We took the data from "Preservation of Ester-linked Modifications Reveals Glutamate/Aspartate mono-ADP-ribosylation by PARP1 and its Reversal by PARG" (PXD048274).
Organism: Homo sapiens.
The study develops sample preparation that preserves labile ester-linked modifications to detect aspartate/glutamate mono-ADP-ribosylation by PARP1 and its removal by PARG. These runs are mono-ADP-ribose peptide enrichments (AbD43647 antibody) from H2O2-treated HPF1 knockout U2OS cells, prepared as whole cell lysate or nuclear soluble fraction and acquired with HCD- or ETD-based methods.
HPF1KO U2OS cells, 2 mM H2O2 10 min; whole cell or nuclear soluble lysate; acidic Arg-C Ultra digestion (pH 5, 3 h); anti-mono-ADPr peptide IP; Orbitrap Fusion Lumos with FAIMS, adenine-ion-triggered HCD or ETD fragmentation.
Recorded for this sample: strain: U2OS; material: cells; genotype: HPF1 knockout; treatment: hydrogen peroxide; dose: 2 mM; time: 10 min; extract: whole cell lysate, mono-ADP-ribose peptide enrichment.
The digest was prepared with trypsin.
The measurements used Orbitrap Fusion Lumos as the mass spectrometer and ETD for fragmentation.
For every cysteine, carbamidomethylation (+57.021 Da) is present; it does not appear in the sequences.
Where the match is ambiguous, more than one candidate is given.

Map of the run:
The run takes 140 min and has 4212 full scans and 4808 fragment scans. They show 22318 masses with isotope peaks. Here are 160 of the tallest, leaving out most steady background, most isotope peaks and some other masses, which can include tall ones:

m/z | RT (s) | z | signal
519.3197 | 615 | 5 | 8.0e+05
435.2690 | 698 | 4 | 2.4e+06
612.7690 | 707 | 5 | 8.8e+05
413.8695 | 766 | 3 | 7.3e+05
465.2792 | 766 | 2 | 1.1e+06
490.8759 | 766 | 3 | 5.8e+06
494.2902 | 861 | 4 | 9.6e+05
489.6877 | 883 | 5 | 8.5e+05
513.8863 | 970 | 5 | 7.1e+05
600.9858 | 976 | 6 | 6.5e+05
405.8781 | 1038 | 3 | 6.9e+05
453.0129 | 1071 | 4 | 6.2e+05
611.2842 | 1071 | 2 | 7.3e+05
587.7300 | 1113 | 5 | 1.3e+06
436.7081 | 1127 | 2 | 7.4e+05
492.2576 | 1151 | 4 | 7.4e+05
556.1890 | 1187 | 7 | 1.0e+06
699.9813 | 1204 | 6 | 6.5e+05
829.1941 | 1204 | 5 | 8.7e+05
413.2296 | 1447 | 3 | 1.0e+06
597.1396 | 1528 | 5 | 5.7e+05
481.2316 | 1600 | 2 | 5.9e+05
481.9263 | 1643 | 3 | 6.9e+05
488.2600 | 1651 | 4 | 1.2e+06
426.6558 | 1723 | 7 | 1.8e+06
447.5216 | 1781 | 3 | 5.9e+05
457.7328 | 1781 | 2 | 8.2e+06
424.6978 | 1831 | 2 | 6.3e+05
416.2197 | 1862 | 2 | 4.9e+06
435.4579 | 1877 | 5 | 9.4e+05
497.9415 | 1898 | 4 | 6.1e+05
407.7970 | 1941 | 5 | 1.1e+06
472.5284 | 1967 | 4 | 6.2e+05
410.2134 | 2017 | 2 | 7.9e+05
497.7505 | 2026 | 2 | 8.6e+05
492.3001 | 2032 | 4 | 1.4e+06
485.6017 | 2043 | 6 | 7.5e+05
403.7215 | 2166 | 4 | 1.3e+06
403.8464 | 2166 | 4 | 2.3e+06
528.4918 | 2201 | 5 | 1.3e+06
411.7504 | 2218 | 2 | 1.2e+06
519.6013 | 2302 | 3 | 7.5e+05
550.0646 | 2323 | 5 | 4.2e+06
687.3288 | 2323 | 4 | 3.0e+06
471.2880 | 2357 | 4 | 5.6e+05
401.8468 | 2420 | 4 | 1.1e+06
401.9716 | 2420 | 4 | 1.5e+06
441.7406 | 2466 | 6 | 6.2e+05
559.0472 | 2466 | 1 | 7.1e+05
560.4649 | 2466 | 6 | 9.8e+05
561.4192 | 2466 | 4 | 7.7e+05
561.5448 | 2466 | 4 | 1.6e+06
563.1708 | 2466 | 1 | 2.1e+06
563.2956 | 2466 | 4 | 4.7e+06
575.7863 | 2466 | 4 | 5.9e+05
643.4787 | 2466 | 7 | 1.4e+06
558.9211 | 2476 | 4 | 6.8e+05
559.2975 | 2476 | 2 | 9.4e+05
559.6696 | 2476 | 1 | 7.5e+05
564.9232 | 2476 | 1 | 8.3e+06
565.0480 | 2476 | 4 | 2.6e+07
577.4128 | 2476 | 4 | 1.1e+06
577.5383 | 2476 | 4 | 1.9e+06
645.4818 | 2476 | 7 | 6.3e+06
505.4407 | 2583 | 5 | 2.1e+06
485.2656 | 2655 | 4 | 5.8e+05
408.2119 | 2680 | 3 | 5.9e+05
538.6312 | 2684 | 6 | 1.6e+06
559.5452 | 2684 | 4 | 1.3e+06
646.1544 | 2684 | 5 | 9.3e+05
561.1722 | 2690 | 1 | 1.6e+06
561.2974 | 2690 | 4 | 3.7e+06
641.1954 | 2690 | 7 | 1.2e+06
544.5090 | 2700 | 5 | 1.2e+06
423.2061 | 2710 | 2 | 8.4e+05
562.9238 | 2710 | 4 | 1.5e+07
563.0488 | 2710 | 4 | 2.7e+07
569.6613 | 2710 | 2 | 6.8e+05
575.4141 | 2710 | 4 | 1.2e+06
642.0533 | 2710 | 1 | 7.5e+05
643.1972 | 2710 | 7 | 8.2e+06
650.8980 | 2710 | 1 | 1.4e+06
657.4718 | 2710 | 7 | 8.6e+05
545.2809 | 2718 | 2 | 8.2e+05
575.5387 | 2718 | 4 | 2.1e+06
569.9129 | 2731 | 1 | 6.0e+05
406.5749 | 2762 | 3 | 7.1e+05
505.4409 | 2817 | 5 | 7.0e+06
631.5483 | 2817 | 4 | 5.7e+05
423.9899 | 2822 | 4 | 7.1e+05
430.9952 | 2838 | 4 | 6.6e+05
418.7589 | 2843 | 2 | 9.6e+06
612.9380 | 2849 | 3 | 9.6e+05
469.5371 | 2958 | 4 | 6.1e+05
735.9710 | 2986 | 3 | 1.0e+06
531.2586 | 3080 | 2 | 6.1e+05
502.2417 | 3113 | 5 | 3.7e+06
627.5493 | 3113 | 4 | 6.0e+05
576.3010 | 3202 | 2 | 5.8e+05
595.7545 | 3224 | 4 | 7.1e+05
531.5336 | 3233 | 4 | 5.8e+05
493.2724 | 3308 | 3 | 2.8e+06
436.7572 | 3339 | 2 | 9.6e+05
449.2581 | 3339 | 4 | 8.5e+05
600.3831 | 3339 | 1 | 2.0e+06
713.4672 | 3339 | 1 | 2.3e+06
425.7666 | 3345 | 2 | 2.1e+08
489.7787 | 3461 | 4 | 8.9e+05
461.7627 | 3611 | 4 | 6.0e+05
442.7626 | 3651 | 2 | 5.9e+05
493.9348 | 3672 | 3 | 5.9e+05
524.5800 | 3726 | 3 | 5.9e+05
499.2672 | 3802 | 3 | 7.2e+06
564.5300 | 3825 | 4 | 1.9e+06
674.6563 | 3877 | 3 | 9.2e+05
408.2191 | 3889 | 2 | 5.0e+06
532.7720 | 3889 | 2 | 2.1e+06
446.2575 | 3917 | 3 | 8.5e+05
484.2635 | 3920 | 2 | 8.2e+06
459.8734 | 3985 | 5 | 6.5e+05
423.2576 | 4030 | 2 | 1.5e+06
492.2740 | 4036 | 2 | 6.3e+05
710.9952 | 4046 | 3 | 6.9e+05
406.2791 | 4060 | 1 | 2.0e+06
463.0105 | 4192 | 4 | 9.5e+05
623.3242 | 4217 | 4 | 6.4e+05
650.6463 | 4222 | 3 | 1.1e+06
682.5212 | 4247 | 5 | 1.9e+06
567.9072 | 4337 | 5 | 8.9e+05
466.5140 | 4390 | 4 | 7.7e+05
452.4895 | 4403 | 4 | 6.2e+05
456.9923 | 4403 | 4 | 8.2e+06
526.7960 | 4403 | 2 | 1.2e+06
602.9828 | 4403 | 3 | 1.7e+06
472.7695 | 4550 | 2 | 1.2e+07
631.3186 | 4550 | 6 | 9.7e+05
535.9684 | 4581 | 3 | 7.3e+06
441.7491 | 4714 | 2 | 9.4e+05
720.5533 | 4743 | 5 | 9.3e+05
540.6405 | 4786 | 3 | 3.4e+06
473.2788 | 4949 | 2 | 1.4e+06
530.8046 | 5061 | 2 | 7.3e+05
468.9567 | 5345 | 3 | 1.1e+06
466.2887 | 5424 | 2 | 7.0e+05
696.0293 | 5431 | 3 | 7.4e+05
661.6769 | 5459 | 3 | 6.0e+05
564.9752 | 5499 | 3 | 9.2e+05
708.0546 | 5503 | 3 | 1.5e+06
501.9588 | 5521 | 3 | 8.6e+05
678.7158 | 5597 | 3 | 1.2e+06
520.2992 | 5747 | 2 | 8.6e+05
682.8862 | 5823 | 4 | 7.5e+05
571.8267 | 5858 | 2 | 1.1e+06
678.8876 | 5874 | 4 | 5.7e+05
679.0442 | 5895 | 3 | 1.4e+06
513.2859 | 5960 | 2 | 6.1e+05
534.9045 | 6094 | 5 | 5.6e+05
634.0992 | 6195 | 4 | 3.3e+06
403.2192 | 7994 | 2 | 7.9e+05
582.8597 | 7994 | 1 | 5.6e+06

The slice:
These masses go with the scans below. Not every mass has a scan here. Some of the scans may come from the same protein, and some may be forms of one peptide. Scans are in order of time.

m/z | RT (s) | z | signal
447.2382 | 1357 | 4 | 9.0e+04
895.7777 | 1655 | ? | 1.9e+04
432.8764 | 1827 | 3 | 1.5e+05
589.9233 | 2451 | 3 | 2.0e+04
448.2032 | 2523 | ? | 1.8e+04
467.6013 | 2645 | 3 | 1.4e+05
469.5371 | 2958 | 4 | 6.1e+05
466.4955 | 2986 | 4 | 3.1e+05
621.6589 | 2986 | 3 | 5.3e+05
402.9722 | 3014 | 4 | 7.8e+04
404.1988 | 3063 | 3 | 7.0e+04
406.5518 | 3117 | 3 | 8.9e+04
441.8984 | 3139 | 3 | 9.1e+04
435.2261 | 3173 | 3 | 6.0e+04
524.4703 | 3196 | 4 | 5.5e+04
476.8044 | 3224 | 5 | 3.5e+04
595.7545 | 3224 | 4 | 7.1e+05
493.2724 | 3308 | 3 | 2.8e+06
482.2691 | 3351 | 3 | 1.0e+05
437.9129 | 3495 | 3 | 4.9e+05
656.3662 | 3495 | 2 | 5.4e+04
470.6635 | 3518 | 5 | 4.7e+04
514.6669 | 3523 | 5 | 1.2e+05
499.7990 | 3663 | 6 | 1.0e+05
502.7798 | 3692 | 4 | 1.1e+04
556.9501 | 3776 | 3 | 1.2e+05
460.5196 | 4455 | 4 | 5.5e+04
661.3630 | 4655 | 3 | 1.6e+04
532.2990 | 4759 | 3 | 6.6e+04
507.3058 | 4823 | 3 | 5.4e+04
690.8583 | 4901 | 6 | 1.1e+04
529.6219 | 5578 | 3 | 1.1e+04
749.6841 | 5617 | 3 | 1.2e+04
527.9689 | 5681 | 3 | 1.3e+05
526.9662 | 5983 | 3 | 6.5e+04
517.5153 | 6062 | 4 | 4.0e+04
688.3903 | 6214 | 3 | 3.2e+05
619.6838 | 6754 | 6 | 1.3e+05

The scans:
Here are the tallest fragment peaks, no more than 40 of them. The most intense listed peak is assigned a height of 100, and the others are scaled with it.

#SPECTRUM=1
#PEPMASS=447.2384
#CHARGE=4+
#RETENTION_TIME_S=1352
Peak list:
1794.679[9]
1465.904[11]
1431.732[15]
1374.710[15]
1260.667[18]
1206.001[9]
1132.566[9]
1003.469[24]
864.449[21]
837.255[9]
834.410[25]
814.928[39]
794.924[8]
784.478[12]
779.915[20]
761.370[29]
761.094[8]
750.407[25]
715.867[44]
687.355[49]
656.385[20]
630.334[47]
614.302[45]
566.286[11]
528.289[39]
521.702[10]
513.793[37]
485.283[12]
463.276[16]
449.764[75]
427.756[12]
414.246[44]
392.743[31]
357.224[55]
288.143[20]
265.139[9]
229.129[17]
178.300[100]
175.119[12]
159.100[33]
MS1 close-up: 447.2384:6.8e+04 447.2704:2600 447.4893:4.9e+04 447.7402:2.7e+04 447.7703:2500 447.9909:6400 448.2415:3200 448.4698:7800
ID: NPKGNKKNAGFTPQER [0.99]
Source protein: DNA repair nuclease/redox regulator APEX1 (APEX1, P27695)
Labelled peaks:
  159.100 z1
  175.119 y1
  229.129 c2
  288.143 z2
  357.224 c3
  392.743 c7^2
  414.246 c4
  449.764 c8^2
  485.283 c9^2
  513.793 c10^2
  528.289 c5
  566.286 z10^2
  614.302 z5
  630.334 z11^2
  656.385 c6
  687.355 z12^2
  715.867 z13^2
  750.407 c14^2
  761.370 z6
  779.915 z14^2
  784.478 c7
  814.928 c15^2
  834.410 y7
  1003.469 z9
  1132.566 z10+H
  1260.667 z11+H
  1374.710 z12+H
  1431.732 z13+H

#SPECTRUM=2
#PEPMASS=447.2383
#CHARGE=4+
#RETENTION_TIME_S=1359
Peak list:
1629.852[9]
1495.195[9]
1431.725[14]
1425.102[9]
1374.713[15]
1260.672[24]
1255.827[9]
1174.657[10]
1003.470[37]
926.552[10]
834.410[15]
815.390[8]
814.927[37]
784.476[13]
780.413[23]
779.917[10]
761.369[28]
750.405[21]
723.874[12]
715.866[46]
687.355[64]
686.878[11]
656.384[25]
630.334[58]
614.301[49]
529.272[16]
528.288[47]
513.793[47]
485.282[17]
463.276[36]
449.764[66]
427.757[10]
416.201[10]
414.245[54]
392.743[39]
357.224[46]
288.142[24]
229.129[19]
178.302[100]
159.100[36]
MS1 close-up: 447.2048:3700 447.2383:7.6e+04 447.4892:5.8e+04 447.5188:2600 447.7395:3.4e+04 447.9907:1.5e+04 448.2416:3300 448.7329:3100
Same precursor as scan 1 and at about the same time. Shared peaks include that scan's z2, z5, z6, z9, z11^2, z12^2, z13^2 and z14^2.
ID: NPKGNKKNAGFTPQER [0.99]
Source protein: DNA repair nuclease/redox regulator APEX1 (APEX1, P27695)
Labelled peaks:
  159.100 z1
  229.129 c2
  288.142 z2
  357.224 c3
  392.743 c7^2
  414.245 c4
  416.201 z3
  449.764 c8^2
  485.282 c9^2
  513.793 c10^2
  528.288 c5
  529.272 y4
  614.301 z5
  630.334 z11^2
  656.384 c6
  687.355 z12^2
  715.866 z13^2
  750.405 c14^2
  761.369 z6
  779.917 z14^2
  784.476 c7
  814.927 c15^2
  834.410 y7
  1003.470 z9
  1260.672 z11+H
  1374.713 z12+H
  1431.725 z13+H

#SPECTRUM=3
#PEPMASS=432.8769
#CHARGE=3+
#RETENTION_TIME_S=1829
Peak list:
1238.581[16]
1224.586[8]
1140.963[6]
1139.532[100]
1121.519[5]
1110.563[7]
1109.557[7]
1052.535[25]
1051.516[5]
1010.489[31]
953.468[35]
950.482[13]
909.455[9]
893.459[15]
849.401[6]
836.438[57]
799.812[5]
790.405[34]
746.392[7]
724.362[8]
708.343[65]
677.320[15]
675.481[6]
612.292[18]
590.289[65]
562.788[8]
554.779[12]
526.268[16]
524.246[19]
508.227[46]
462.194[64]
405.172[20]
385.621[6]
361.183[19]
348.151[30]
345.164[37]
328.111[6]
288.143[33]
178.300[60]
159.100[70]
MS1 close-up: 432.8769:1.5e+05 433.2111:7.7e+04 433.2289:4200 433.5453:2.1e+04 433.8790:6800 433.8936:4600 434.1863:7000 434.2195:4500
ID: GDGTGGKSIYGER [0.99]
Source protein: Peptidyl-prolyl cis-trans isomerase B (PPIB, P23284)
Labelled peaks:
  159.100 z1
  288.143 z2
  345.164 z3
  348.151 c4
  361.183 y3
  405.172 c5
  462.194 c6
  508.227 z4
  524.246 y4
  526.268 z10^2
  554.779 z11^2
  590.289 c7
  612.292 z12^2
  677.320 c8
  708.343 z6
  724.362 y6
  790.405 c9
  836.438 z7
  893.459 z8
  950.482 z9
  953.468 c10
  1010.489 c11
  1052.535 z10+H
  1109.557 z11+H
  1110.563 z11+H M+1
  1139.532 c12
  1224.586 z12+H

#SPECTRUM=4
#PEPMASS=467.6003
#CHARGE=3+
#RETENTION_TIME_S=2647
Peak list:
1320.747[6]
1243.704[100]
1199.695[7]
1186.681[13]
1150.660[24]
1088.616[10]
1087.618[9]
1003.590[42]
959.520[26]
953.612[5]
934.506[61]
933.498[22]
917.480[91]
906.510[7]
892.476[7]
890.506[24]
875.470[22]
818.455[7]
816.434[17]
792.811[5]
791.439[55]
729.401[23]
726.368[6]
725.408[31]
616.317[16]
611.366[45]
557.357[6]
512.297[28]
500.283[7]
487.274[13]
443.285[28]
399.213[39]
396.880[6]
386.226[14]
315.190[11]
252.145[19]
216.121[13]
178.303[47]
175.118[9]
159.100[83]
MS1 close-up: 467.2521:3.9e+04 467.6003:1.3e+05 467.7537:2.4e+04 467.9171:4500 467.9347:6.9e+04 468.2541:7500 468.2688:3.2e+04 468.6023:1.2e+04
ID: HPFIVNHPKVGR [0.99]
Source protein: Double-stranded RNA-specific adenosine deaminase (ADAR, P55265)
Labelled peaks:
  159.100 z1
  175.118 y1
  216.121 z2
  252.145 c2
  315.190 z3
  399.213 c3
  443.285 z4
  512.297 c4
  611.366 c5
  725.408 c6
  791.439 z7
  890.506 z8
  959.520 c8
  1003.590 z9
  1087.618 c9
  1088.616 c9 M+1
  1150.660 z10
  1186.681 c10
  1243.704 c11

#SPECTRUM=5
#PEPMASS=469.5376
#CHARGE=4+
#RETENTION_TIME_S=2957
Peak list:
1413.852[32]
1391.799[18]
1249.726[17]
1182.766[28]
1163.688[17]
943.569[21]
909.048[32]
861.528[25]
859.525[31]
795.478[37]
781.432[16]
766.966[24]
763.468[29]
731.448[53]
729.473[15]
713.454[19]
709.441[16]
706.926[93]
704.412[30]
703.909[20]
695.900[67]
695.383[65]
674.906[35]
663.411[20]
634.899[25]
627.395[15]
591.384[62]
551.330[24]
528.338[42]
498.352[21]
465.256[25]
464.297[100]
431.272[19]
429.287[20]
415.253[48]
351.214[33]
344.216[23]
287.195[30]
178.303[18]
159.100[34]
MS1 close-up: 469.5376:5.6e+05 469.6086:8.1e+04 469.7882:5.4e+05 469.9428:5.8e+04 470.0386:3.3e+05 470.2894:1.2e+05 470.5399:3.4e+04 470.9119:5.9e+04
ID: HVPLSGSQIVKGKLAGKR [0.99]
Source protein: DNA-directed RNA polymerase I subunit RPA34 (POLR1G, O15446)
Labelled peaks:
  159.100 z1
  287.195 z2
  344.216 z3
  351.214 c3
  415.253 z4
  431.272 y4
  464.297 c4
  528.338 z5
  551.330 c5
  591.384 z11^2
  634.899 z12^2
  663.411 z13^2
  674.906 c13^2
  695.383 c7
  706.926 z14^2
  713.454 z7
  729.473 y7
  731.448 c14^2
  763.468 z15^2
  766.966 c15^2
  795.478 c16^2
  859.525 c17^2
  861.528 z17^2
  1163.688 c11
  1182.766 z11+H
  1413.852 z14+H

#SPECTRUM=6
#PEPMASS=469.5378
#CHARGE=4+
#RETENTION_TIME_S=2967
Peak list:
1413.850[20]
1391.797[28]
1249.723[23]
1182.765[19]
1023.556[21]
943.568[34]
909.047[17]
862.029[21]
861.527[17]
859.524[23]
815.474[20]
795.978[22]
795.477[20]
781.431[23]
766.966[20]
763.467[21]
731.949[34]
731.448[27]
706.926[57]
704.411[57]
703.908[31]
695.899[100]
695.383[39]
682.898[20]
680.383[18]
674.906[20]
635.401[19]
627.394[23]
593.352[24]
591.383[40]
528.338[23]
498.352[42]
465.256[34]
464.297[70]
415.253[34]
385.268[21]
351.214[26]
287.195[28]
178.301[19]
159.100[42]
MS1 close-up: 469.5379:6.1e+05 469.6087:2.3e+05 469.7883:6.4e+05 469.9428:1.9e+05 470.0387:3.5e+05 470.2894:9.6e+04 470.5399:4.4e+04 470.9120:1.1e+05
The same precursor as scan 5 and at about the same time. Shared peaks include scan 5's z1, z2, z4, z5, z11^2, z14^2, z15^2 and z17^2.
ID: HVPLSGSQIVKGKLAGKR [0.99]
Source protein: DNA-directed RNA polymerase I subunit RPA34 (POLR1G, O15446)
Labelled peaks:
  159.100 z1
  287.195 z2
  351.214 c3
  415.253 z4
  464.297 c4
  528.338 z5
  591.383 z11^2
  674.906 c13^2
  695.383 c7
  706.926 z14^2
  731.448 c14^2
  731.949 c14^2 M+1
  763.467 z15^2
  766.966 c15^2
  795.477 c16^2
  795.978 c16^2 M+1
  859.524 c17^2
  861.527 z17^2
  862.029 z17^2 M+1
  1182.765 z11+H
  1413.850 z14+H

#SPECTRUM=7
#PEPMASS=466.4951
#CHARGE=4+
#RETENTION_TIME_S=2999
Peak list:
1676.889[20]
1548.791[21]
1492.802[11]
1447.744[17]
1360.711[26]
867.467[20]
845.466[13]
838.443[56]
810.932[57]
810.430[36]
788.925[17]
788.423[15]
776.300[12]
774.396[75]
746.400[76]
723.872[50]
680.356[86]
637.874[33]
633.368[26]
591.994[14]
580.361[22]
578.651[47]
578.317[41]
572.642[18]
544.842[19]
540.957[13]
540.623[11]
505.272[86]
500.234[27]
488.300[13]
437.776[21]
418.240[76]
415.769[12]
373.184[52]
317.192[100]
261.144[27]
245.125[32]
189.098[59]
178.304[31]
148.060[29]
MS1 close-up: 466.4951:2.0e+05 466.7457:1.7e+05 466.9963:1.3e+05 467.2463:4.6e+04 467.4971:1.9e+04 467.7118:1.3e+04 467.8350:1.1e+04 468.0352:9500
ID: NGKTSKKITIADCGQLE [0.99]
Source protein: Peptidyl-prolyl cis-trans isomerase A (PPIA, P62937)
Labelled peaks:
  148.060 y1
  189.098 c2
  245.125 z2
  261.144 y2
  317.192 c3
  373.184 z3
  418.240 c4
  437.776 c8^2
  488.300 c9^2
  505.272 c5
  540.623 c15^3
  540.957 c15^3 M+1
  544.842 c10^2
  578.317 c16^3
  578.651 c16^3 M+1
  580.361 c11^2
  633.368 c6
  637.874 c12^2
  680.356 z12^2
  723.872 z13^2
  746.400 c14^2
  774.396 z14^2
  776.300 z7
  810.430 c15^2
  810.932 c15^2 M+1
  838.443 z15^2
  1360.711 z12+H
  1447.744 z13+H
  1548.791 z14+H
  1676.889 z15+H

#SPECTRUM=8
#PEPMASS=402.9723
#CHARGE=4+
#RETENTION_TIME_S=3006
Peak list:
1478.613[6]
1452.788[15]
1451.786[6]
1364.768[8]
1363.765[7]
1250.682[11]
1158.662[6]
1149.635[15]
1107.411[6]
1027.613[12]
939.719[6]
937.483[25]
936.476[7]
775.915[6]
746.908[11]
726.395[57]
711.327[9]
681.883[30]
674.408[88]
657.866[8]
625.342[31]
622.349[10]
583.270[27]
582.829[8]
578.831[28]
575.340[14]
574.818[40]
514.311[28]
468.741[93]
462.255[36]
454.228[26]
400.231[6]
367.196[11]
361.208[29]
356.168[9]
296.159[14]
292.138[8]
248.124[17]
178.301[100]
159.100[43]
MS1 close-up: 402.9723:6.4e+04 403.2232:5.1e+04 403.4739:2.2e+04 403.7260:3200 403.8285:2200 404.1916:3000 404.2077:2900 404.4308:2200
ID: TEITIVKPQESAHR [0.99]
Source protein: Septin-9 (SEPTIN9, Q9UHD8)
Labelled peaks:
  159.100 z1
  248.124 c2
  292.138 z5^2
  296.159 z2
  356.168 z6^2
  361.208 c3
  367.196 z3
  454.228 z4
  462.255 c4
  468.741 z8^2
  514.311 c9^2
  574.818 z10^2
  575.340 c5
  578.831 c10^2
  583.270 z5
  622.349 c11^2
  625.342 z11^2
  657.866 c12^2
  674.408 c6
  681.883 z12^2
  711.327 z6
  726.395 c13^2
  936.476 z8
  937.483 z8+H
  1027.613 c9
  1149.635 z10+H
  1250.682 z11+H
  1363.765 z12+H
  1364.768 z12+H M+1
  1451.786 c13

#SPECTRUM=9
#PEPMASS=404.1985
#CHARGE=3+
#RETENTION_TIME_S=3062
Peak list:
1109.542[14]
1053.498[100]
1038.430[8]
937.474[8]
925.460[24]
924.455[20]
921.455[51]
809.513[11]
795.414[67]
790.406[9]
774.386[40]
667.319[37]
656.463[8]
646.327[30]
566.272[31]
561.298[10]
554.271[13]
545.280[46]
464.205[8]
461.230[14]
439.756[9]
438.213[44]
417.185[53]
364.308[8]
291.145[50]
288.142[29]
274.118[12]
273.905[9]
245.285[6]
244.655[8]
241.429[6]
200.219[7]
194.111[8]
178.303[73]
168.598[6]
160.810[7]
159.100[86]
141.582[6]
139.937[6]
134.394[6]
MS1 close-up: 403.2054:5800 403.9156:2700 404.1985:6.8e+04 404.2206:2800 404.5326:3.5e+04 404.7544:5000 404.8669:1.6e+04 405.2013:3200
ID: SWFQTKEER [0.99]
Source protein: Probable ATP-dependent RNA helicase DDX27 (DDX27, Q96GQ7)
Labelled peaks:
  159.100 z1
  288.142 z2
  291.145 c2
  417.185 z3
  438.213 c3
  461.230 z7^2
  545.280 z4
  554.271 z8^2
  561.298 y4
  566.272 c4
  646.327 z5
  667.319 c5
  774.386 z6
  790.406 y6
  795.414 c6
  921.455 z7
  924.455 c7
  937.474 y7
  1053.498 c8

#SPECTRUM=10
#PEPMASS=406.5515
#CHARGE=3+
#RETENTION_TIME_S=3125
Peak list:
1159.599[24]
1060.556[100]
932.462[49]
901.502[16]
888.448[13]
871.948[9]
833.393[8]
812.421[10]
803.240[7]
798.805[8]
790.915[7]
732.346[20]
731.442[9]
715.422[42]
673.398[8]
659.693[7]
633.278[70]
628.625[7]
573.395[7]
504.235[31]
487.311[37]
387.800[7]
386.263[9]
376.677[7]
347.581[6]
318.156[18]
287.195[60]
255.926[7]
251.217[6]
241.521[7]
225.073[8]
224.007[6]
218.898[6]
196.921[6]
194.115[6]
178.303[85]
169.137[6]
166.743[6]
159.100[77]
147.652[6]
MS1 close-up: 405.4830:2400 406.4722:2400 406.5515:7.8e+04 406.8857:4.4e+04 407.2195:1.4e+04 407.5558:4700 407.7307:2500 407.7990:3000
ID: HYWEVTVKR [0.99]
Source protein: SPRY domain-containing protein 4 (SPRYD4, Q8WW59)
Labelled peaks:
  159.100 z1
  287.195 z2
  318.156 c2
  386.263 z3
  487.311 z4
  504.235 c3
  633.278 c4
  715.422 z6
  731.442 y6
  732.346 c5
  833.393 c6
  901.502 z7
  932.462 c7
  1060.556 c8

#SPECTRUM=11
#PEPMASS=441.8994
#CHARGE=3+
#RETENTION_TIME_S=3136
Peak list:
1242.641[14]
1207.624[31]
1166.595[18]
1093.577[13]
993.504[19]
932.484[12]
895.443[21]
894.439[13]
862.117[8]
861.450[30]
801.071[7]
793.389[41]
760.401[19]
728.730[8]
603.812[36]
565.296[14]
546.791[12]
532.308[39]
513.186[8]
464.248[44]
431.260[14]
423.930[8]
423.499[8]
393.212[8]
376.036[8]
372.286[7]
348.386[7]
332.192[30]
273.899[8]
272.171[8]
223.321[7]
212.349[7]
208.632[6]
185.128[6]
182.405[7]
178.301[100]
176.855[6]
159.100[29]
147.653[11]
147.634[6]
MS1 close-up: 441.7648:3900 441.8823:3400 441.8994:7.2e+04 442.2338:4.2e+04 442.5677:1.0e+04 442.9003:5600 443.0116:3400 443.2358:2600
ID: TNVVTMPTAHPR [0.99]
Source protein: Treacle protein (TCOF1, Q13428)
Labelled peaks:
  159.100 z1
  272.171 y2
  332.192 c3
  393.212 z3
  431.260 c4
  464.248 z4
  532.308 c5
  546.791 z10^2
  565.296 z5
  603.812 z11^2
  760.401 c7
  793.389 z7
  861.450 c8
  894.439 z8
  895.443 z8+H
  932.484 c9
  993.504 z9
  1093.577 z10+H
  1166.595 c11
  1207.624 z11+H

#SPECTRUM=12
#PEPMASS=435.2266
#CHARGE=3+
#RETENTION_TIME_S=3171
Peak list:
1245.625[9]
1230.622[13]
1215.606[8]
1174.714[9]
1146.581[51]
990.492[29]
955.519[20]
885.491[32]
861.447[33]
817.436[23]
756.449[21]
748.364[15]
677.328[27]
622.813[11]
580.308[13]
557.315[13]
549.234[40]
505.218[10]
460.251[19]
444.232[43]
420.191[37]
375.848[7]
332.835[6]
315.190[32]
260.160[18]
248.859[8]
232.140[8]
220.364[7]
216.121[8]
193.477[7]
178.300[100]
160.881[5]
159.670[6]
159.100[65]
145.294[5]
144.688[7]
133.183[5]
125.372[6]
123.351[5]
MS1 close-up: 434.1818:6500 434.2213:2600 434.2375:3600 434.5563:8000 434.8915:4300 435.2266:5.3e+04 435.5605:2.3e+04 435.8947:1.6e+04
ID: ELCEKAIEVGR [0.99]
Source protein: Stress-induced-phosphoprotein 1 (STIP1, P31948)
Labelled peaks:
  159.100 z1
  216.121 z2
  232.140 y2
  260.160 c2
  315.190 z3
  420.191 c3
  444.232 z4
  460.251 y4
  549.234 c4
  557.315 z5
  677.328 c5
  748.364 c6
  756.449 z7
  861.447 c7
  885.491 z8
  990.492 c8
  1146.581 c10

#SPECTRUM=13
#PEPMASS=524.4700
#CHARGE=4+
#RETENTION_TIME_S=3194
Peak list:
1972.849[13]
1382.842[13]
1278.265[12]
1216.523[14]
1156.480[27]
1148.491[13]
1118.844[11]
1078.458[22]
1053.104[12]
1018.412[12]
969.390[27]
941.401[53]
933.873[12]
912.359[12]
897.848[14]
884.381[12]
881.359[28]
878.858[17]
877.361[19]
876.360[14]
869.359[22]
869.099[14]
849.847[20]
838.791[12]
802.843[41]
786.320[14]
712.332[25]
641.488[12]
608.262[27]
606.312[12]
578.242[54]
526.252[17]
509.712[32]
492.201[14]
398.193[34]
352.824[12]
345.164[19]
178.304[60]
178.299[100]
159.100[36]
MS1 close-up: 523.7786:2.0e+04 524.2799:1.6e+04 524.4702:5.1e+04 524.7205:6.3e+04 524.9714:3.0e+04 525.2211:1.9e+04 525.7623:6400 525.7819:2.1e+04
ID: HWGAGWDGGHHYPEM(+15.99)DAR [0.99]
Source protein: Cdc42 effector protein 1 (CDC42EP1, Q00587)
Labelled peaks:
  159.100 z1
  345.164 z3
  398.193 c3
  492.201 z4
  509.712 z8^2
  526.252 c5
  578.242 z9^2
  608.262 c11^2
  712.332 c6
  802.843 c14^2
  849.847 z15^2
  876.360 c15^2
  881.359 z7
  884.381 c8
  933.873 c16^2
  941.401 c9
  969.390 c17^2
  1018.412 z8
  1078.458 c10
  1156.480 z9+H

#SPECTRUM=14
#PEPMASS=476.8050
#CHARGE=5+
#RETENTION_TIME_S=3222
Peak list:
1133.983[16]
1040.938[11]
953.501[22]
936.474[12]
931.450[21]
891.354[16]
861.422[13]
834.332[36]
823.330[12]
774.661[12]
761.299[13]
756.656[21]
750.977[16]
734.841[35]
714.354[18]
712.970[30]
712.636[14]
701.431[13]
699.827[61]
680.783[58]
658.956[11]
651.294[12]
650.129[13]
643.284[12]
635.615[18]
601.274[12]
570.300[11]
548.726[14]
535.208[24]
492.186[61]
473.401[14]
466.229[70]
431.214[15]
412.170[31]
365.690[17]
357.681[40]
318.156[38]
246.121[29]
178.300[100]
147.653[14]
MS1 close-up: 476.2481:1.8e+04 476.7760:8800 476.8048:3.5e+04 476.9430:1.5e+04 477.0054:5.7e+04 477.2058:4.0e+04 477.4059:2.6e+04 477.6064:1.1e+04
ID: HYCGKCCLTYCFNKPEDK [0.99]
Source protein: Ubiquitin-ribosomal protein eS31 fusion protein (RPS27A, P62979)
Labelled peaks:
  246.121 z2
  318.156 c2
  357.681 z6^2
  412.170 c6^2
  431.214 z7^2
  492.186 c7^2
  535.208 c4
  548.726 c8^2
  643.284 z10^2
  680.783 c10^2
  699.827 z11^2
  712.636 c16^3
  712.970 c16^3 M+1
  714.354 z6
  750.977 c17^3
  823.330 c6
  834.332 c12^2
  861.422 z7
  891.354 c13^2

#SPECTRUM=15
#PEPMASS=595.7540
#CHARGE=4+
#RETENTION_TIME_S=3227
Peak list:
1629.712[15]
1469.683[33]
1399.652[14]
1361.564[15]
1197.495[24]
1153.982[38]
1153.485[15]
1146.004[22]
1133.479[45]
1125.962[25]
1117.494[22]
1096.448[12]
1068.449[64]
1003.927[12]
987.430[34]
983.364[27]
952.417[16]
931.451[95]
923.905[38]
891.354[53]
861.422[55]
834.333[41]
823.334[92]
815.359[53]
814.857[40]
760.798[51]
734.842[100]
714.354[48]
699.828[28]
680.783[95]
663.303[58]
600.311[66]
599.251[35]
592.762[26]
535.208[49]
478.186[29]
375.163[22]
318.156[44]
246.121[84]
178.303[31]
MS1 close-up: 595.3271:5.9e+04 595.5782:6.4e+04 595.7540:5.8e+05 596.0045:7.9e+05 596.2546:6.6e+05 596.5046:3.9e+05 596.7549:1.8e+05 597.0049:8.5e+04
Same neutral mass as scan 14, at another charge and at about the same time. Shared peaks include that scan's c6, c10^2, c12^2, c13^2, z2, z6, z7 and z11^2.
ID: HYCGKCCLTYCFNKPEDK [0.99]
Source protein: Ubiquitin-ribosomal protein eS31 fusion protein (RPS27A, P62979)
Labelled peaks:
  246.121 z2
  318.156 c2
  375.163 z3
  478.186 c3
  535.208 c4
  592.762 z9^2
  599.251 c9^2
  600.311 z5
  663.303 c5
  680.783 c10^2
  699.828 z11^2
  714.354 z6
  760.798 c11^2
  823.334 c6
  834.333 c12^2
  861.422 z7
  891.354 c13^2
  923.905 z14^2
  952.417 z15^2
  983.364 c7
  1003.927 c15^2
  1068.449 c16^2
  1096.448 c8
  1125.962 c17^2
  1197.495 c9
  1399.652 z11+H

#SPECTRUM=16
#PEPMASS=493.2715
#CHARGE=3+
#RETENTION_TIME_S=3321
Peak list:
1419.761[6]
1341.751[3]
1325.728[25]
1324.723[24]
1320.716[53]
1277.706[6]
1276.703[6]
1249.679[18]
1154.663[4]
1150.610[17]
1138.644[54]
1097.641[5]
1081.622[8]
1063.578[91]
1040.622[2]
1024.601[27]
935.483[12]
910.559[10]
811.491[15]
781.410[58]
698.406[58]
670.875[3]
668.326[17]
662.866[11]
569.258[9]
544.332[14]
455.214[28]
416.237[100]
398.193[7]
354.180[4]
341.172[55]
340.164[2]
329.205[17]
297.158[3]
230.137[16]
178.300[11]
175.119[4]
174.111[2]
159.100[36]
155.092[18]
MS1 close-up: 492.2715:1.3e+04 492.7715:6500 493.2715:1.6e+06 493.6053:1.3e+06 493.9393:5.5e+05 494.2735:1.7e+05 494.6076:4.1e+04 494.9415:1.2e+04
ID: HWGGNVLGPKSVAR [0.99]
Source protein: Large ribosomal subunit protein eL8 (RPL7A, P62424)
Labelled peaks:
  155.092 c1
  159.100 z1
  175.119 y1
  230.137 z2
  329.205 z3
  340.164 c2-H
  341.172 c2
  398.193 c3
  416.237 z4
  455.214 c4
  544.332 z5
  569.258 c5
  662.866 z13^2
  668.326 c6
  698.406 z7
  781.410 c7
  811.491 z8
  910.559 z9
  935.483 c9
  1024.601 z10
  1040.622 y10
  1063.578 c10
  1081.622 z11
  1097.641 y11
  1138.644 z12
  1150.610 c11
  1154.663 y12
  1249.679 c12
  1320.716 c13
  1324.723 z13
  1325.728 z13+H

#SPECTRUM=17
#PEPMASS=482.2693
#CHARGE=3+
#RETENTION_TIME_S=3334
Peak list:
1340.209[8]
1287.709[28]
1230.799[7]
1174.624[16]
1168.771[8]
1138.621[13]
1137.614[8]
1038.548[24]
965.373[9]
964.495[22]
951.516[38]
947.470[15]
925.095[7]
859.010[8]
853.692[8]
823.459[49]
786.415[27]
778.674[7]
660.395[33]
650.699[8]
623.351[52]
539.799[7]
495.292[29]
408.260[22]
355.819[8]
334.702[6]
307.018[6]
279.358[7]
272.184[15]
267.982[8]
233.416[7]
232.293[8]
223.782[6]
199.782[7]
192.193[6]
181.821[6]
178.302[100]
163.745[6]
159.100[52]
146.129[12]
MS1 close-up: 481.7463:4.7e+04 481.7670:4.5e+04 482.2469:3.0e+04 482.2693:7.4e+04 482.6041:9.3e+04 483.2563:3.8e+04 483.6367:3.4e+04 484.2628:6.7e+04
ID: KYVSQYYPKLR [0.99]
Source protein: Heterochromatin protein 1-binding protein 3 (HP1BP3, Q5SSJ5)
Labelled peaks:
  146.129 c1
  159.100 z1
  272.184 z2
  408.260 c3
  495.292 c4
  623.351 c5
  660.395 z5
  786.415 c6
  823.459 z6
  951.516 z7
  1038.548 z8
  1137.614 z9
  1138.621 z9+H
  1174.624 c9
  1287.709 c10

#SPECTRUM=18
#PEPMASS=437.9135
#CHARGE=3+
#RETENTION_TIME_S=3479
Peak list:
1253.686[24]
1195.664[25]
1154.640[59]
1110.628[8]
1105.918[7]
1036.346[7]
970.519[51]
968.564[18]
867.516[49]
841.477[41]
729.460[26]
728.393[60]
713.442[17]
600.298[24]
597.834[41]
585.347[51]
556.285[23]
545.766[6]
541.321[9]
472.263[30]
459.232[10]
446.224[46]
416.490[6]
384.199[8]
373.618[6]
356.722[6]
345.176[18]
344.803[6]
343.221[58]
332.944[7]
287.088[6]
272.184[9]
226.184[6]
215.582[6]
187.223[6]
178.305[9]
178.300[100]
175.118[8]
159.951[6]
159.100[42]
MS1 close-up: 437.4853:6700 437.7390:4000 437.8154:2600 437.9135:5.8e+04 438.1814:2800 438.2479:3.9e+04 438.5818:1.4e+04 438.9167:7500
ID: TEPTGPKLEALR [0.99]
Source protein: Nuclear mitotic apparatus protein 1 (NUMA1, Q14980)
Labelled peaks:
  159.100 z1
  175.118 y1
  272.184 z2
  343.221 z3
  345.176 c3
  446.224 c4
  472.263 z4
  585.347 z5
  597.834 z11^2
  600.298 c6
  713.442 z6
  728.393 c7
  729.460 y6
  841.477 c8
  867.516 z8
  968.564 z9
  970.519 c9
  1154.640 c11
  1195.664 z11+H

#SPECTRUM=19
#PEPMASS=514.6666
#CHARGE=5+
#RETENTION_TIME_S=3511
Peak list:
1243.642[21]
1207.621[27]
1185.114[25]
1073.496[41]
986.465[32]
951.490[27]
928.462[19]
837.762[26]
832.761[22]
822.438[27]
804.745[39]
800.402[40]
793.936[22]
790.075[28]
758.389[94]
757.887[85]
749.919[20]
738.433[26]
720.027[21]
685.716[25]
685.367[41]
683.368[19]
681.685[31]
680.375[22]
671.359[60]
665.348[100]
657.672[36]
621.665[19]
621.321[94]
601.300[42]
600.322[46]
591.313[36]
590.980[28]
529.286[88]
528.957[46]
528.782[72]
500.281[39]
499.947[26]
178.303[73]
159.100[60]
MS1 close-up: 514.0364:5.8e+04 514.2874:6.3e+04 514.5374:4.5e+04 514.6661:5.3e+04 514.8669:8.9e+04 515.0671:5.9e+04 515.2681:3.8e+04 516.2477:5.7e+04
ID: WFPAVCAHSKKQGKQEAADAALR [0.99]
Source protein: Double-stranded RNA-specific adenosine deaminase (ADAR, P55265)
Labelled peaks:
  159.100 z1
  499.947 z14^3
  500.281 z14^3 M+1
  528.782 z10^2
  528.957 z15^3
  529.286 z5
  590.980 c15^3
  591.313 c15^3 M+1
  600.322 z6
  601.300 c10^2
  621.321 z12^2
  657.672 c17^3
  665.348 c11^2
  671.359 z7
  685.367 z13^2
  757.887 c13^2
  758.389 c13^2 M+1
  800.402 z8
  804.745 c22^3
  928.462 z9
  986.465 c8
  1073.496 c9

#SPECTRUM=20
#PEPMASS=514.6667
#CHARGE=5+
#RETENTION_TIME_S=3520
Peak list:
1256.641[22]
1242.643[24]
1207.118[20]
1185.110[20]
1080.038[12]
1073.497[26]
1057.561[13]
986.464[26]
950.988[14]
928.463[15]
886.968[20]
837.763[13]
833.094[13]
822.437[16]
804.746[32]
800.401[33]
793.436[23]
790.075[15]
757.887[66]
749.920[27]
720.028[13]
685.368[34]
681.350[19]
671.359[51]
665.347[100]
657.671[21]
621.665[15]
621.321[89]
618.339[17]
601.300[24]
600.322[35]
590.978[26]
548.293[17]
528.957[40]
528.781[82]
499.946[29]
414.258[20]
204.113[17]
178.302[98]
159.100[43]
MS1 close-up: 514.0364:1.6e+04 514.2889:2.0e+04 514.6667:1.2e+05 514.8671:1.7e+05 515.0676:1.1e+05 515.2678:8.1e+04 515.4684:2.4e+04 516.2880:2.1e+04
The same precursor as scan 19 and at about the same time. Recurring here: that scan's z7, z8, z9, z10^2, z12^2, z13^2, z14^3 and z15^3.
ID: WFPAVCAHSKKQGKQEAADAALR [0.99]
Source protein: Double-stranded RNA-specific adenosine deaminase (ADAR, P55265)
Labelled peaks:
  159.100 z1
  204.113 c1
  414.258 z4
  499.946 z14^3
  528.781 z10^2
  528.957 z15^3
  548.293 c14^3
  590.978 c15^3
  600.322 z6
  601.300 c10^2
  618.339 c5
  621.321 z12^2
  657.671 c17^3
  665.347 c11^2
  671.359 z7
  681.350 c18^3
  685.368 z13^2
  757.887 c13^2
  800.401 z8
  804.746 c22^3
  928.463 z9
  986.464 c8
  1057.561 z10+H
  1073.497 c9
  1242.643 z12+H

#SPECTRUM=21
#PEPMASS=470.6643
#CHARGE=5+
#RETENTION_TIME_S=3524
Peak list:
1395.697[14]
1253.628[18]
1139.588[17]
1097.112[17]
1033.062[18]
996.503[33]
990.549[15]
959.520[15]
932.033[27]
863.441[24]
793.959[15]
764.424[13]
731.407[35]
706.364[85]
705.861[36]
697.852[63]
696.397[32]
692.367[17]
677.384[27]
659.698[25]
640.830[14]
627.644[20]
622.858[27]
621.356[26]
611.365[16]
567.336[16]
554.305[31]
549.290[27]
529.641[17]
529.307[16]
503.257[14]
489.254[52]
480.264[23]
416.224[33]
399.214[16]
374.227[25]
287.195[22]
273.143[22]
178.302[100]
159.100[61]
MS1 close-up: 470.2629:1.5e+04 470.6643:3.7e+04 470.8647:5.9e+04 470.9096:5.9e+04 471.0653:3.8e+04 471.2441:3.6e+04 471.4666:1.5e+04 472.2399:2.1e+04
Compared with scan 4, this peptide measures about 948.51 Da heavier. Recurring here: that scan's c3, c5, c8 and z1.
ID: HPFIVNHPKVGRVSIYDSKR [0.90]
Source protein: Double-stranded RNA-specific adenosine deaminase (ADAR, P55265)
Labelled peaks:
  159.100 z1
  287.195 z2
  374.227 z3
  399.214 c3
  480.264 c8^2
  489.254 z4
  529.307 c14^3
  529.641 c14^3 M+1
  554.305 z9^2
  611.365 c5
  621.356 c16^3
  659.698 c17^3
  696.397 z12^2
  731.407 c19^3
  959.520 c8

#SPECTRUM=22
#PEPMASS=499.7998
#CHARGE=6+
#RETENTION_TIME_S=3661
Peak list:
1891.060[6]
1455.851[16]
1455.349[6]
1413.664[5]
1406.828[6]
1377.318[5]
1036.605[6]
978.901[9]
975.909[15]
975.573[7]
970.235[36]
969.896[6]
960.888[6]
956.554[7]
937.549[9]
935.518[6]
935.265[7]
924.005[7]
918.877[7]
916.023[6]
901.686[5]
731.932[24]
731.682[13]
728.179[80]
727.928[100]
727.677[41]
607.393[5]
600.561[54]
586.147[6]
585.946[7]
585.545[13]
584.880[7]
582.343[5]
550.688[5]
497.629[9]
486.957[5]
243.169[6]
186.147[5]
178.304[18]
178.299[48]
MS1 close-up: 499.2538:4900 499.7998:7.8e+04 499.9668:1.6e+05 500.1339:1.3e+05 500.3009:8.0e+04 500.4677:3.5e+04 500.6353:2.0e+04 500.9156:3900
ID: not identified

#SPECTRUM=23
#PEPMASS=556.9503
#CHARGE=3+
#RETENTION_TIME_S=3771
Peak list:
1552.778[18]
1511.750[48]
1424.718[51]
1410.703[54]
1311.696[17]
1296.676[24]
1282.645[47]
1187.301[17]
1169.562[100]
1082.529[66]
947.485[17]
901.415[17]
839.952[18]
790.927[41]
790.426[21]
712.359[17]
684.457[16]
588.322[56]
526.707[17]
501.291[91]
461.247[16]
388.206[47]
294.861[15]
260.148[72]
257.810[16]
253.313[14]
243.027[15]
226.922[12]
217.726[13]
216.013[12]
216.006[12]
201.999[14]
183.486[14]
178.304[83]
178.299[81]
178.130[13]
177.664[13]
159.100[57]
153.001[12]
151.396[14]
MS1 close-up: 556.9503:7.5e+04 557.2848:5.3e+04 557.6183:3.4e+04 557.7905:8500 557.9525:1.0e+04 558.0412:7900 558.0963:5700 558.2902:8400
ID: TQEFLSACKSLQTR [0.99]
Source protein: Syntaxin-5 (STX5, Q13190)
Labelled peaks:
  159.100 z1
  260.148 z2
  388.206 z3
  501.291 z4
  588.322 z5
  712.359 z12^2
  947.485 z8
  1082.529 c9
  1169.562 c10
  1282.645 c11
  1410.703 c12
  1424.718 z12+H
  1511.750 c13
  1552.778 z13+H

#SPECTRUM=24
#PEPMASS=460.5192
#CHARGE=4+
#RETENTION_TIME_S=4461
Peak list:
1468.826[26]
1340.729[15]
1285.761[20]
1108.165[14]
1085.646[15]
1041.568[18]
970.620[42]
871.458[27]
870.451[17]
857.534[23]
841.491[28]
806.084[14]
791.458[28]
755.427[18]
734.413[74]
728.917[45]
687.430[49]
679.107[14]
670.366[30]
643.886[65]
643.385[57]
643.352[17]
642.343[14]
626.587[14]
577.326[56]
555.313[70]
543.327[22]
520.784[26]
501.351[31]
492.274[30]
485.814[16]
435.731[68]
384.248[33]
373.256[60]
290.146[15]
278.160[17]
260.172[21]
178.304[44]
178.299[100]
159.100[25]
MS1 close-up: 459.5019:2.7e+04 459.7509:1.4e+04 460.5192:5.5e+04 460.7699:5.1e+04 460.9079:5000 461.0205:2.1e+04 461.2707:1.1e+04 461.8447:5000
ID: KNLKWIGLDLSNGKPR [0.99]
Source protein: T-complex protein 1 subunit alpha (TCP1, P17987)
Labelled peaks:
  159.100 z1
  260.172 c2
  278.160 z5^2
  373.256 c3
  384.248 z3
  435.731 z8^2
  485.814 c8^2
  492.274 z9^2
  501.351 c4
  520.784 z10^2
  543.327 c9^2
  555.313 z5
  577.326 z11^2
  642.343 z6
  643.352 z6+H
  643.385 c11^2
  643.886 c11^2 M+1
  670.366 z12^2
  687.430 c5
  728.917 c13^2
  734.413 z13^2
  755.427 z7
  841.491 c15^2
  857.534 c7
  870.451 z8
  871.458 z8+H
  970.620 c8
  1041.568 z10+H
  1085.646 c9
  1285.761 c11
  1340.729 z12+H
  1468.826 z13+H

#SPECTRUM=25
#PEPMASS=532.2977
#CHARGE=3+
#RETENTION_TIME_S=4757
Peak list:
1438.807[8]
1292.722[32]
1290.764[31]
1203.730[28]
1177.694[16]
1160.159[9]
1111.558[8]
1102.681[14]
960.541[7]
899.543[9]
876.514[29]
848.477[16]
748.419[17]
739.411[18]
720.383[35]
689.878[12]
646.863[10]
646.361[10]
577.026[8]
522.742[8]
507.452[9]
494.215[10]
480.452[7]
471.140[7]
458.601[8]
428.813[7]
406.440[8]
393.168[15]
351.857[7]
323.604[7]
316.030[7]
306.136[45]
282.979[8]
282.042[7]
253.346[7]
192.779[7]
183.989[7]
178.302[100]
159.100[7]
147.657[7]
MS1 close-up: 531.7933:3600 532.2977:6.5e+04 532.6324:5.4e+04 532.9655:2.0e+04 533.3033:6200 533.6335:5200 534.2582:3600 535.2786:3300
ID: TVSDSIKKLITSM(+15.99)R [0.99]
Source protein: Talin-1 (TLN1, Q9Y490)
Labelled peaks:
  159.100 z1
  306.136 z2
  393.168 z3
  494.215 z4
  646.361 z11^2
  646.863 z11^2 M+1
  689.878 z12^2
  720.383 z6
  739.411 z13^2
  748.419 c7
  848.477 z7
  876.514 c8
  1102.681 c10
  1177.694 z10+H
  1203.730 c11
  1290.764 c12
  1292.722 z11+H

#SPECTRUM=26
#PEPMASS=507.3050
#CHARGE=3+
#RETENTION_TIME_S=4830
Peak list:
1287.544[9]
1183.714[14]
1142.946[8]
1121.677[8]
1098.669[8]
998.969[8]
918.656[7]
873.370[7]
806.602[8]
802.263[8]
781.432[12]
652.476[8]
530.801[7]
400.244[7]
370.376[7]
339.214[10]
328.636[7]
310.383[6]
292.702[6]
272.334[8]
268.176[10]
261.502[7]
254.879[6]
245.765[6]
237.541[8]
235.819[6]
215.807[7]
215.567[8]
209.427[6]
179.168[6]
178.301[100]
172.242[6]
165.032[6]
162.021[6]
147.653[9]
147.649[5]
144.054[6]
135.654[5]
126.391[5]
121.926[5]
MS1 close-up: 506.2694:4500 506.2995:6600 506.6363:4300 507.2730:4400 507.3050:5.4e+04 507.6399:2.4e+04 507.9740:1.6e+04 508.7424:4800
ID: HLANVTQLVKQLR [0.90]
Source protein: Zinc finger protein RFP (TRIM27, P14373)
Labelled peaks:
  268.176 c2
  339.214 c3
  400.244 z3
  781.432 c7
  1121.677 c10
  1183.714 z10+H

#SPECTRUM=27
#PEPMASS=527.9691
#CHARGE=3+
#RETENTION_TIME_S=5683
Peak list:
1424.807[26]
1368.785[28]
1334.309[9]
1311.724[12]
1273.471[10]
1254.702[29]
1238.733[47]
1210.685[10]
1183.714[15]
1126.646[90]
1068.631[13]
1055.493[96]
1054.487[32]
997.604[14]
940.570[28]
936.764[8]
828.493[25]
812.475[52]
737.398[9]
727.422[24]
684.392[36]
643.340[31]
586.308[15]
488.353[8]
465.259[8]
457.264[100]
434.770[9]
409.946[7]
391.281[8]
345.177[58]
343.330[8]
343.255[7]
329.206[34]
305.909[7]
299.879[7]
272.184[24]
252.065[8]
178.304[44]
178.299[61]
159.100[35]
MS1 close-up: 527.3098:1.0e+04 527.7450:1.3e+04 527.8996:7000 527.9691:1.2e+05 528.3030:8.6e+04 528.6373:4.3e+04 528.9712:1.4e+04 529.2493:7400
ID: TPEAVQKLLEQGLR [0.99]
Source protein: Fatty acid synthase (FASN, P49327)
Labelled peaks:
  159.100 z1
  272.184 z2
  329.206 z3
  345.177 c3
  457.264 z4
  586.308 z5
  643.340 c6
  684.392 z12^2
  812.475 z7
  828.493 y7
  940.570 z8
  997.604 c9
  1068.631 z9
  1126.646 c10
  1183.714 y10
  1238.733 z11
  1254.702 c11
  1311.724 c12
  1368.785 z12+H
  1424.807 c13

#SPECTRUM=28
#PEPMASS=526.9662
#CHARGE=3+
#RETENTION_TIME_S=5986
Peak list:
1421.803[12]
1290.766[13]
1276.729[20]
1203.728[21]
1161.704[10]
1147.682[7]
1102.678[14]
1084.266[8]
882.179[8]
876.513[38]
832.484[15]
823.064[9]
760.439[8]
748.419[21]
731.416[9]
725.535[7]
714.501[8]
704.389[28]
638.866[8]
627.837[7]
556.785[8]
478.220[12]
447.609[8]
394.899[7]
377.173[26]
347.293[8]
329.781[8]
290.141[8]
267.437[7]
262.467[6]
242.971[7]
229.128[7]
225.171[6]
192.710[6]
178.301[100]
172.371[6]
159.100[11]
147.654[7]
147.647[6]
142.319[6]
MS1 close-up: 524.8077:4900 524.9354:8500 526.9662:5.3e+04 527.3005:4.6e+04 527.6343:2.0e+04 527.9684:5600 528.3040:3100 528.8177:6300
Relative to scan 25, this peptide measures about 15.99 Da lighter. Recurring here: scan 25's c7, c8, c10, c11, c12 and z1. Shifted by that mass: that scan's z2 to 290.141, z3 to 377.173, z4 to 478.220, z6 to 704.389, z7 to 832.484.
ID: TVSDSIKKLITSMR [0.99]
Source protein: Talin-1 (TLN1, Q9Y490)
Labelled peaks:
  159.100 z1
  290.141 z2
  377.173 z3
  478.220 z4
  704.389 z6
  731.416 z13^2
  748.419 c7
  832.484 z7
  876.513 c8
  1102.678 c10
  1161.704 z10+H
  1203.728 c11
  1276.729 z11+H
  1290.766 c12
  1421.803 c13

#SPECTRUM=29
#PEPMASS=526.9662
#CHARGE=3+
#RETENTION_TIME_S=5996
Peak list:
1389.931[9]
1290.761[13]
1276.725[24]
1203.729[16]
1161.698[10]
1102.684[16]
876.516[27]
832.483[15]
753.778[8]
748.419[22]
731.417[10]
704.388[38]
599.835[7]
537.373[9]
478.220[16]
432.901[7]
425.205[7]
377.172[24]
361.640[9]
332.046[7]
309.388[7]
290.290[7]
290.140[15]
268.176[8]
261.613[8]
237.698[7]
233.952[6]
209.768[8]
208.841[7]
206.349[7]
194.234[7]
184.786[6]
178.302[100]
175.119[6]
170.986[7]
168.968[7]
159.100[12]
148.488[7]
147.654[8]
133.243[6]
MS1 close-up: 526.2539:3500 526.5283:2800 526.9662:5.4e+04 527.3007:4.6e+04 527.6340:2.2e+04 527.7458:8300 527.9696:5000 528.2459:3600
The same precursor as scan 28 and at about the same time. Shared peaks include that scan's c12, z1, z2, z3, z4, z6, z7 and z13^2.
ID: TVSDSIKKLITSMR [0.99]
Source protein: Talin-1 (TLN1, Q9Y490)
Labelled peaks:
  159.100 z1
  175.119 y1
  290.140 z2
  377.172 z3
  478.220 z4
  704.388 z6
  731.417 z13^2
  748.419 c7
  832.483 z7
  876.516 c8
  1102.684 c10
  1161.698 z10+H
  1203.729 c11
  1276.725 z11+H
  1290.761 c12

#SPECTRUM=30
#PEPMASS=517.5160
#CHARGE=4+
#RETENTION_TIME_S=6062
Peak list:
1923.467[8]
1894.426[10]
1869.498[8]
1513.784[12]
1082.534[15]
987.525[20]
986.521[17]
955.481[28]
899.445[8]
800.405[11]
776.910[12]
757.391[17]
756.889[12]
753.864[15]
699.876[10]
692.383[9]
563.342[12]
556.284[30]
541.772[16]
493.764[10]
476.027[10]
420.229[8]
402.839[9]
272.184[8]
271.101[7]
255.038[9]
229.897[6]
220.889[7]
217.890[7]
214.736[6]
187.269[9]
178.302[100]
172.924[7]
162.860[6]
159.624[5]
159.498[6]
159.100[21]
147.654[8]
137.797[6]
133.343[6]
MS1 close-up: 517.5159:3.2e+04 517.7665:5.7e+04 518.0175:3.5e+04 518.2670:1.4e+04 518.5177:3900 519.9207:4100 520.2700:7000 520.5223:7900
ID: NIHSSDWPKFFEKYLR [0.99]
Source protein: RNA transcription, translation and transport factor protein (RTRAF, Q9Y224)
Labelled peaks:
  159.100 z1
  272.184 z2
  420.229 z6^2
  493.764 z7^2
  541.772 c9^2
  556.284 c5
  563.342 z4
  692.383 z5
  756.889 z11^2
  757.391 z11^2 M+1
  800.405 z12^2
  955.481 c15^2
  986.521 z7
  987.525 z7+H
  1082.534 c9
  1513.784 z11+H

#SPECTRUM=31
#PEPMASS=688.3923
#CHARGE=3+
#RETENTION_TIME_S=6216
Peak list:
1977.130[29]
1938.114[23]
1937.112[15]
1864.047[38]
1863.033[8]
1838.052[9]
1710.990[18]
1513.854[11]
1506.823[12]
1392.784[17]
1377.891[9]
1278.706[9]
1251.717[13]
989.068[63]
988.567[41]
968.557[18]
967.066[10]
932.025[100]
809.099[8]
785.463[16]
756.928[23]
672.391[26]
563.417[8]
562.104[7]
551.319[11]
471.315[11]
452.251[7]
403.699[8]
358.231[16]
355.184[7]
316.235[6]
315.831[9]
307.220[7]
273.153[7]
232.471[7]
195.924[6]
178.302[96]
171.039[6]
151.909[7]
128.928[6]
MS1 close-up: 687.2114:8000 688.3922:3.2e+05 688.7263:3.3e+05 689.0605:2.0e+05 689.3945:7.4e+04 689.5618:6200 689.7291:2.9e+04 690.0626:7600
ID: unidentified

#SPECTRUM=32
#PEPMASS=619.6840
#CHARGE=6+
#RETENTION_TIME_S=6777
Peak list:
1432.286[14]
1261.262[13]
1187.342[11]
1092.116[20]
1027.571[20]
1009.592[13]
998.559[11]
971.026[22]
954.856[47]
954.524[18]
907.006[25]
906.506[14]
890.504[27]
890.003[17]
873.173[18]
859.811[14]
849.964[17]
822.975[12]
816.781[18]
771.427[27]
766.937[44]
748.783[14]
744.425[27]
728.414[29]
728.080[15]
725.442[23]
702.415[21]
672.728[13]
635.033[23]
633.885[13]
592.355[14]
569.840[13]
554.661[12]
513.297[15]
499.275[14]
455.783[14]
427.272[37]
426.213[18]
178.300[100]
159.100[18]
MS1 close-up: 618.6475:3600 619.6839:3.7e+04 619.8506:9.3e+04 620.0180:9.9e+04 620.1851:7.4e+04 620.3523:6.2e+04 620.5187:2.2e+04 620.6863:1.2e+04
ID: no reliable match

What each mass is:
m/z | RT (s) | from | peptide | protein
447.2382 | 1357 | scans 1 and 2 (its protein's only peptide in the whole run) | NPKGNKKNAGFTPQER | APEX1 (rests on one peptide)
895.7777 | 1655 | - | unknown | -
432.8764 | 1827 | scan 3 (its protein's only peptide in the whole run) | GDGTGGKSIYGER | PPIB (rests on one peptide)
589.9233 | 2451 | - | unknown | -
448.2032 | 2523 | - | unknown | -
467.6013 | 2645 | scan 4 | HPFIVNHPKVGR | ADAR
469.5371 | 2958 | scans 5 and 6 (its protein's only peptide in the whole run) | HVPLSGSQIVKGKLAGKR | POLR1G (rests on one peptide)
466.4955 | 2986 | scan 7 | NGKTSKKITIADCGQLE | PPIA
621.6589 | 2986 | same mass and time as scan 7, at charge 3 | NGKTSKKITIADCGQLE | PPIA
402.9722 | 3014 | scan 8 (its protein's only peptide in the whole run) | TEITIVKPQESAHR | SEPTIN9 (rests on one peptide)
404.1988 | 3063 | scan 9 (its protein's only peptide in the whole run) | SWFQTKEER | DDX27 (rests on one peptide)
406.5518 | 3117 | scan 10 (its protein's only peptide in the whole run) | HYWEVTVKR | SPRYD4 (rests on one peptide)
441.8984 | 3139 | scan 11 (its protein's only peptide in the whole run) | TNVVTMPTAHPR | TCOF1 (rests on one peptide)
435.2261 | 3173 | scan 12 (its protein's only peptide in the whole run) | ELCEKAIEVGR | STIP1 (rests on one peptide)
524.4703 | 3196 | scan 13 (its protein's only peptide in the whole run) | HWGAGWDGGHHYPEM(+15.99)DAR | CDC42EP1 (rests on one peptide)
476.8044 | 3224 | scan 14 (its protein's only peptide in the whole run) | HYCGKCCLTYCFNKPEDK | RPS27A (rests on one peptide)
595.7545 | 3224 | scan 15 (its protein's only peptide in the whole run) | HYCGKCCLTYCFNKPEDK | RPS27A (rests on one peptide)
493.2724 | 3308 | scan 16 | HWGGNVLGPKSVAR | RPL7A
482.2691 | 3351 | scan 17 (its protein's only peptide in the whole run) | KYVSQYYPKLR | HP1BP3 (rests on one peptide)
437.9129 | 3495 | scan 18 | TEPTGPKLEALR | NUMA1
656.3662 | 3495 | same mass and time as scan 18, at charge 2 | TEPTGPKLEALR | NUMA1
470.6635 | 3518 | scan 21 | HPFIVNHPKVGRVSIYDSKR | ADAR
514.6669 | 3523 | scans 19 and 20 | WFPAVCAHSKKQGKQEAADAALR | ADAR
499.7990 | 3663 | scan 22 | unknown | -
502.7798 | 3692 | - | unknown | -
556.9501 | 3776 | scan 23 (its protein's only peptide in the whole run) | TQEFLSACKSLQTR | STX5 (rests on one peptide)
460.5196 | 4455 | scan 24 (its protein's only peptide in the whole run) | KNLKWIGLDLSNGKPR | TCP1 (rests on one peptide)
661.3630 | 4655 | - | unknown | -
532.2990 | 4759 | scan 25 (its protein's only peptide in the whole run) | TVSDSIKKLITSM(+15.99)R | TLN1 (rests on one peptide)
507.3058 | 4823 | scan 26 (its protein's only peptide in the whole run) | HLANVTQLVKQLR | TRIM27 (rests on one peptide)
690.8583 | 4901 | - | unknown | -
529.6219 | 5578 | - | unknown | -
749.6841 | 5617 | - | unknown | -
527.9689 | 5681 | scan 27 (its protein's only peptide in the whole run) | TPEAVQKLLEQGLR | FASN (rests on one peptide)
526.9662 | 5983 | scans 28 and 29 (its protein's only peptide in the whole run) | TVSDSIKKLITSMR | TLN1 (rests on one peptide)
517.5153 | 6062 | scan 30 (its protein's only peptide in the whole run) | NIHSSDWPKFFEKYLR | RTRAF (rests on one peptide)
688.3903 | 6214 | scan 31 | unknown | -
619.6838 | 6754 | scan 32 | unknown | -

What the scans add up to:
- Scans 4, 19, 20 and 21: 3 peptides of Double-stranded RNA-specific adenosine deaminase (ADAR, P55265). These scans cover residues 768-790 and 1097-1116 of its 1226 residues.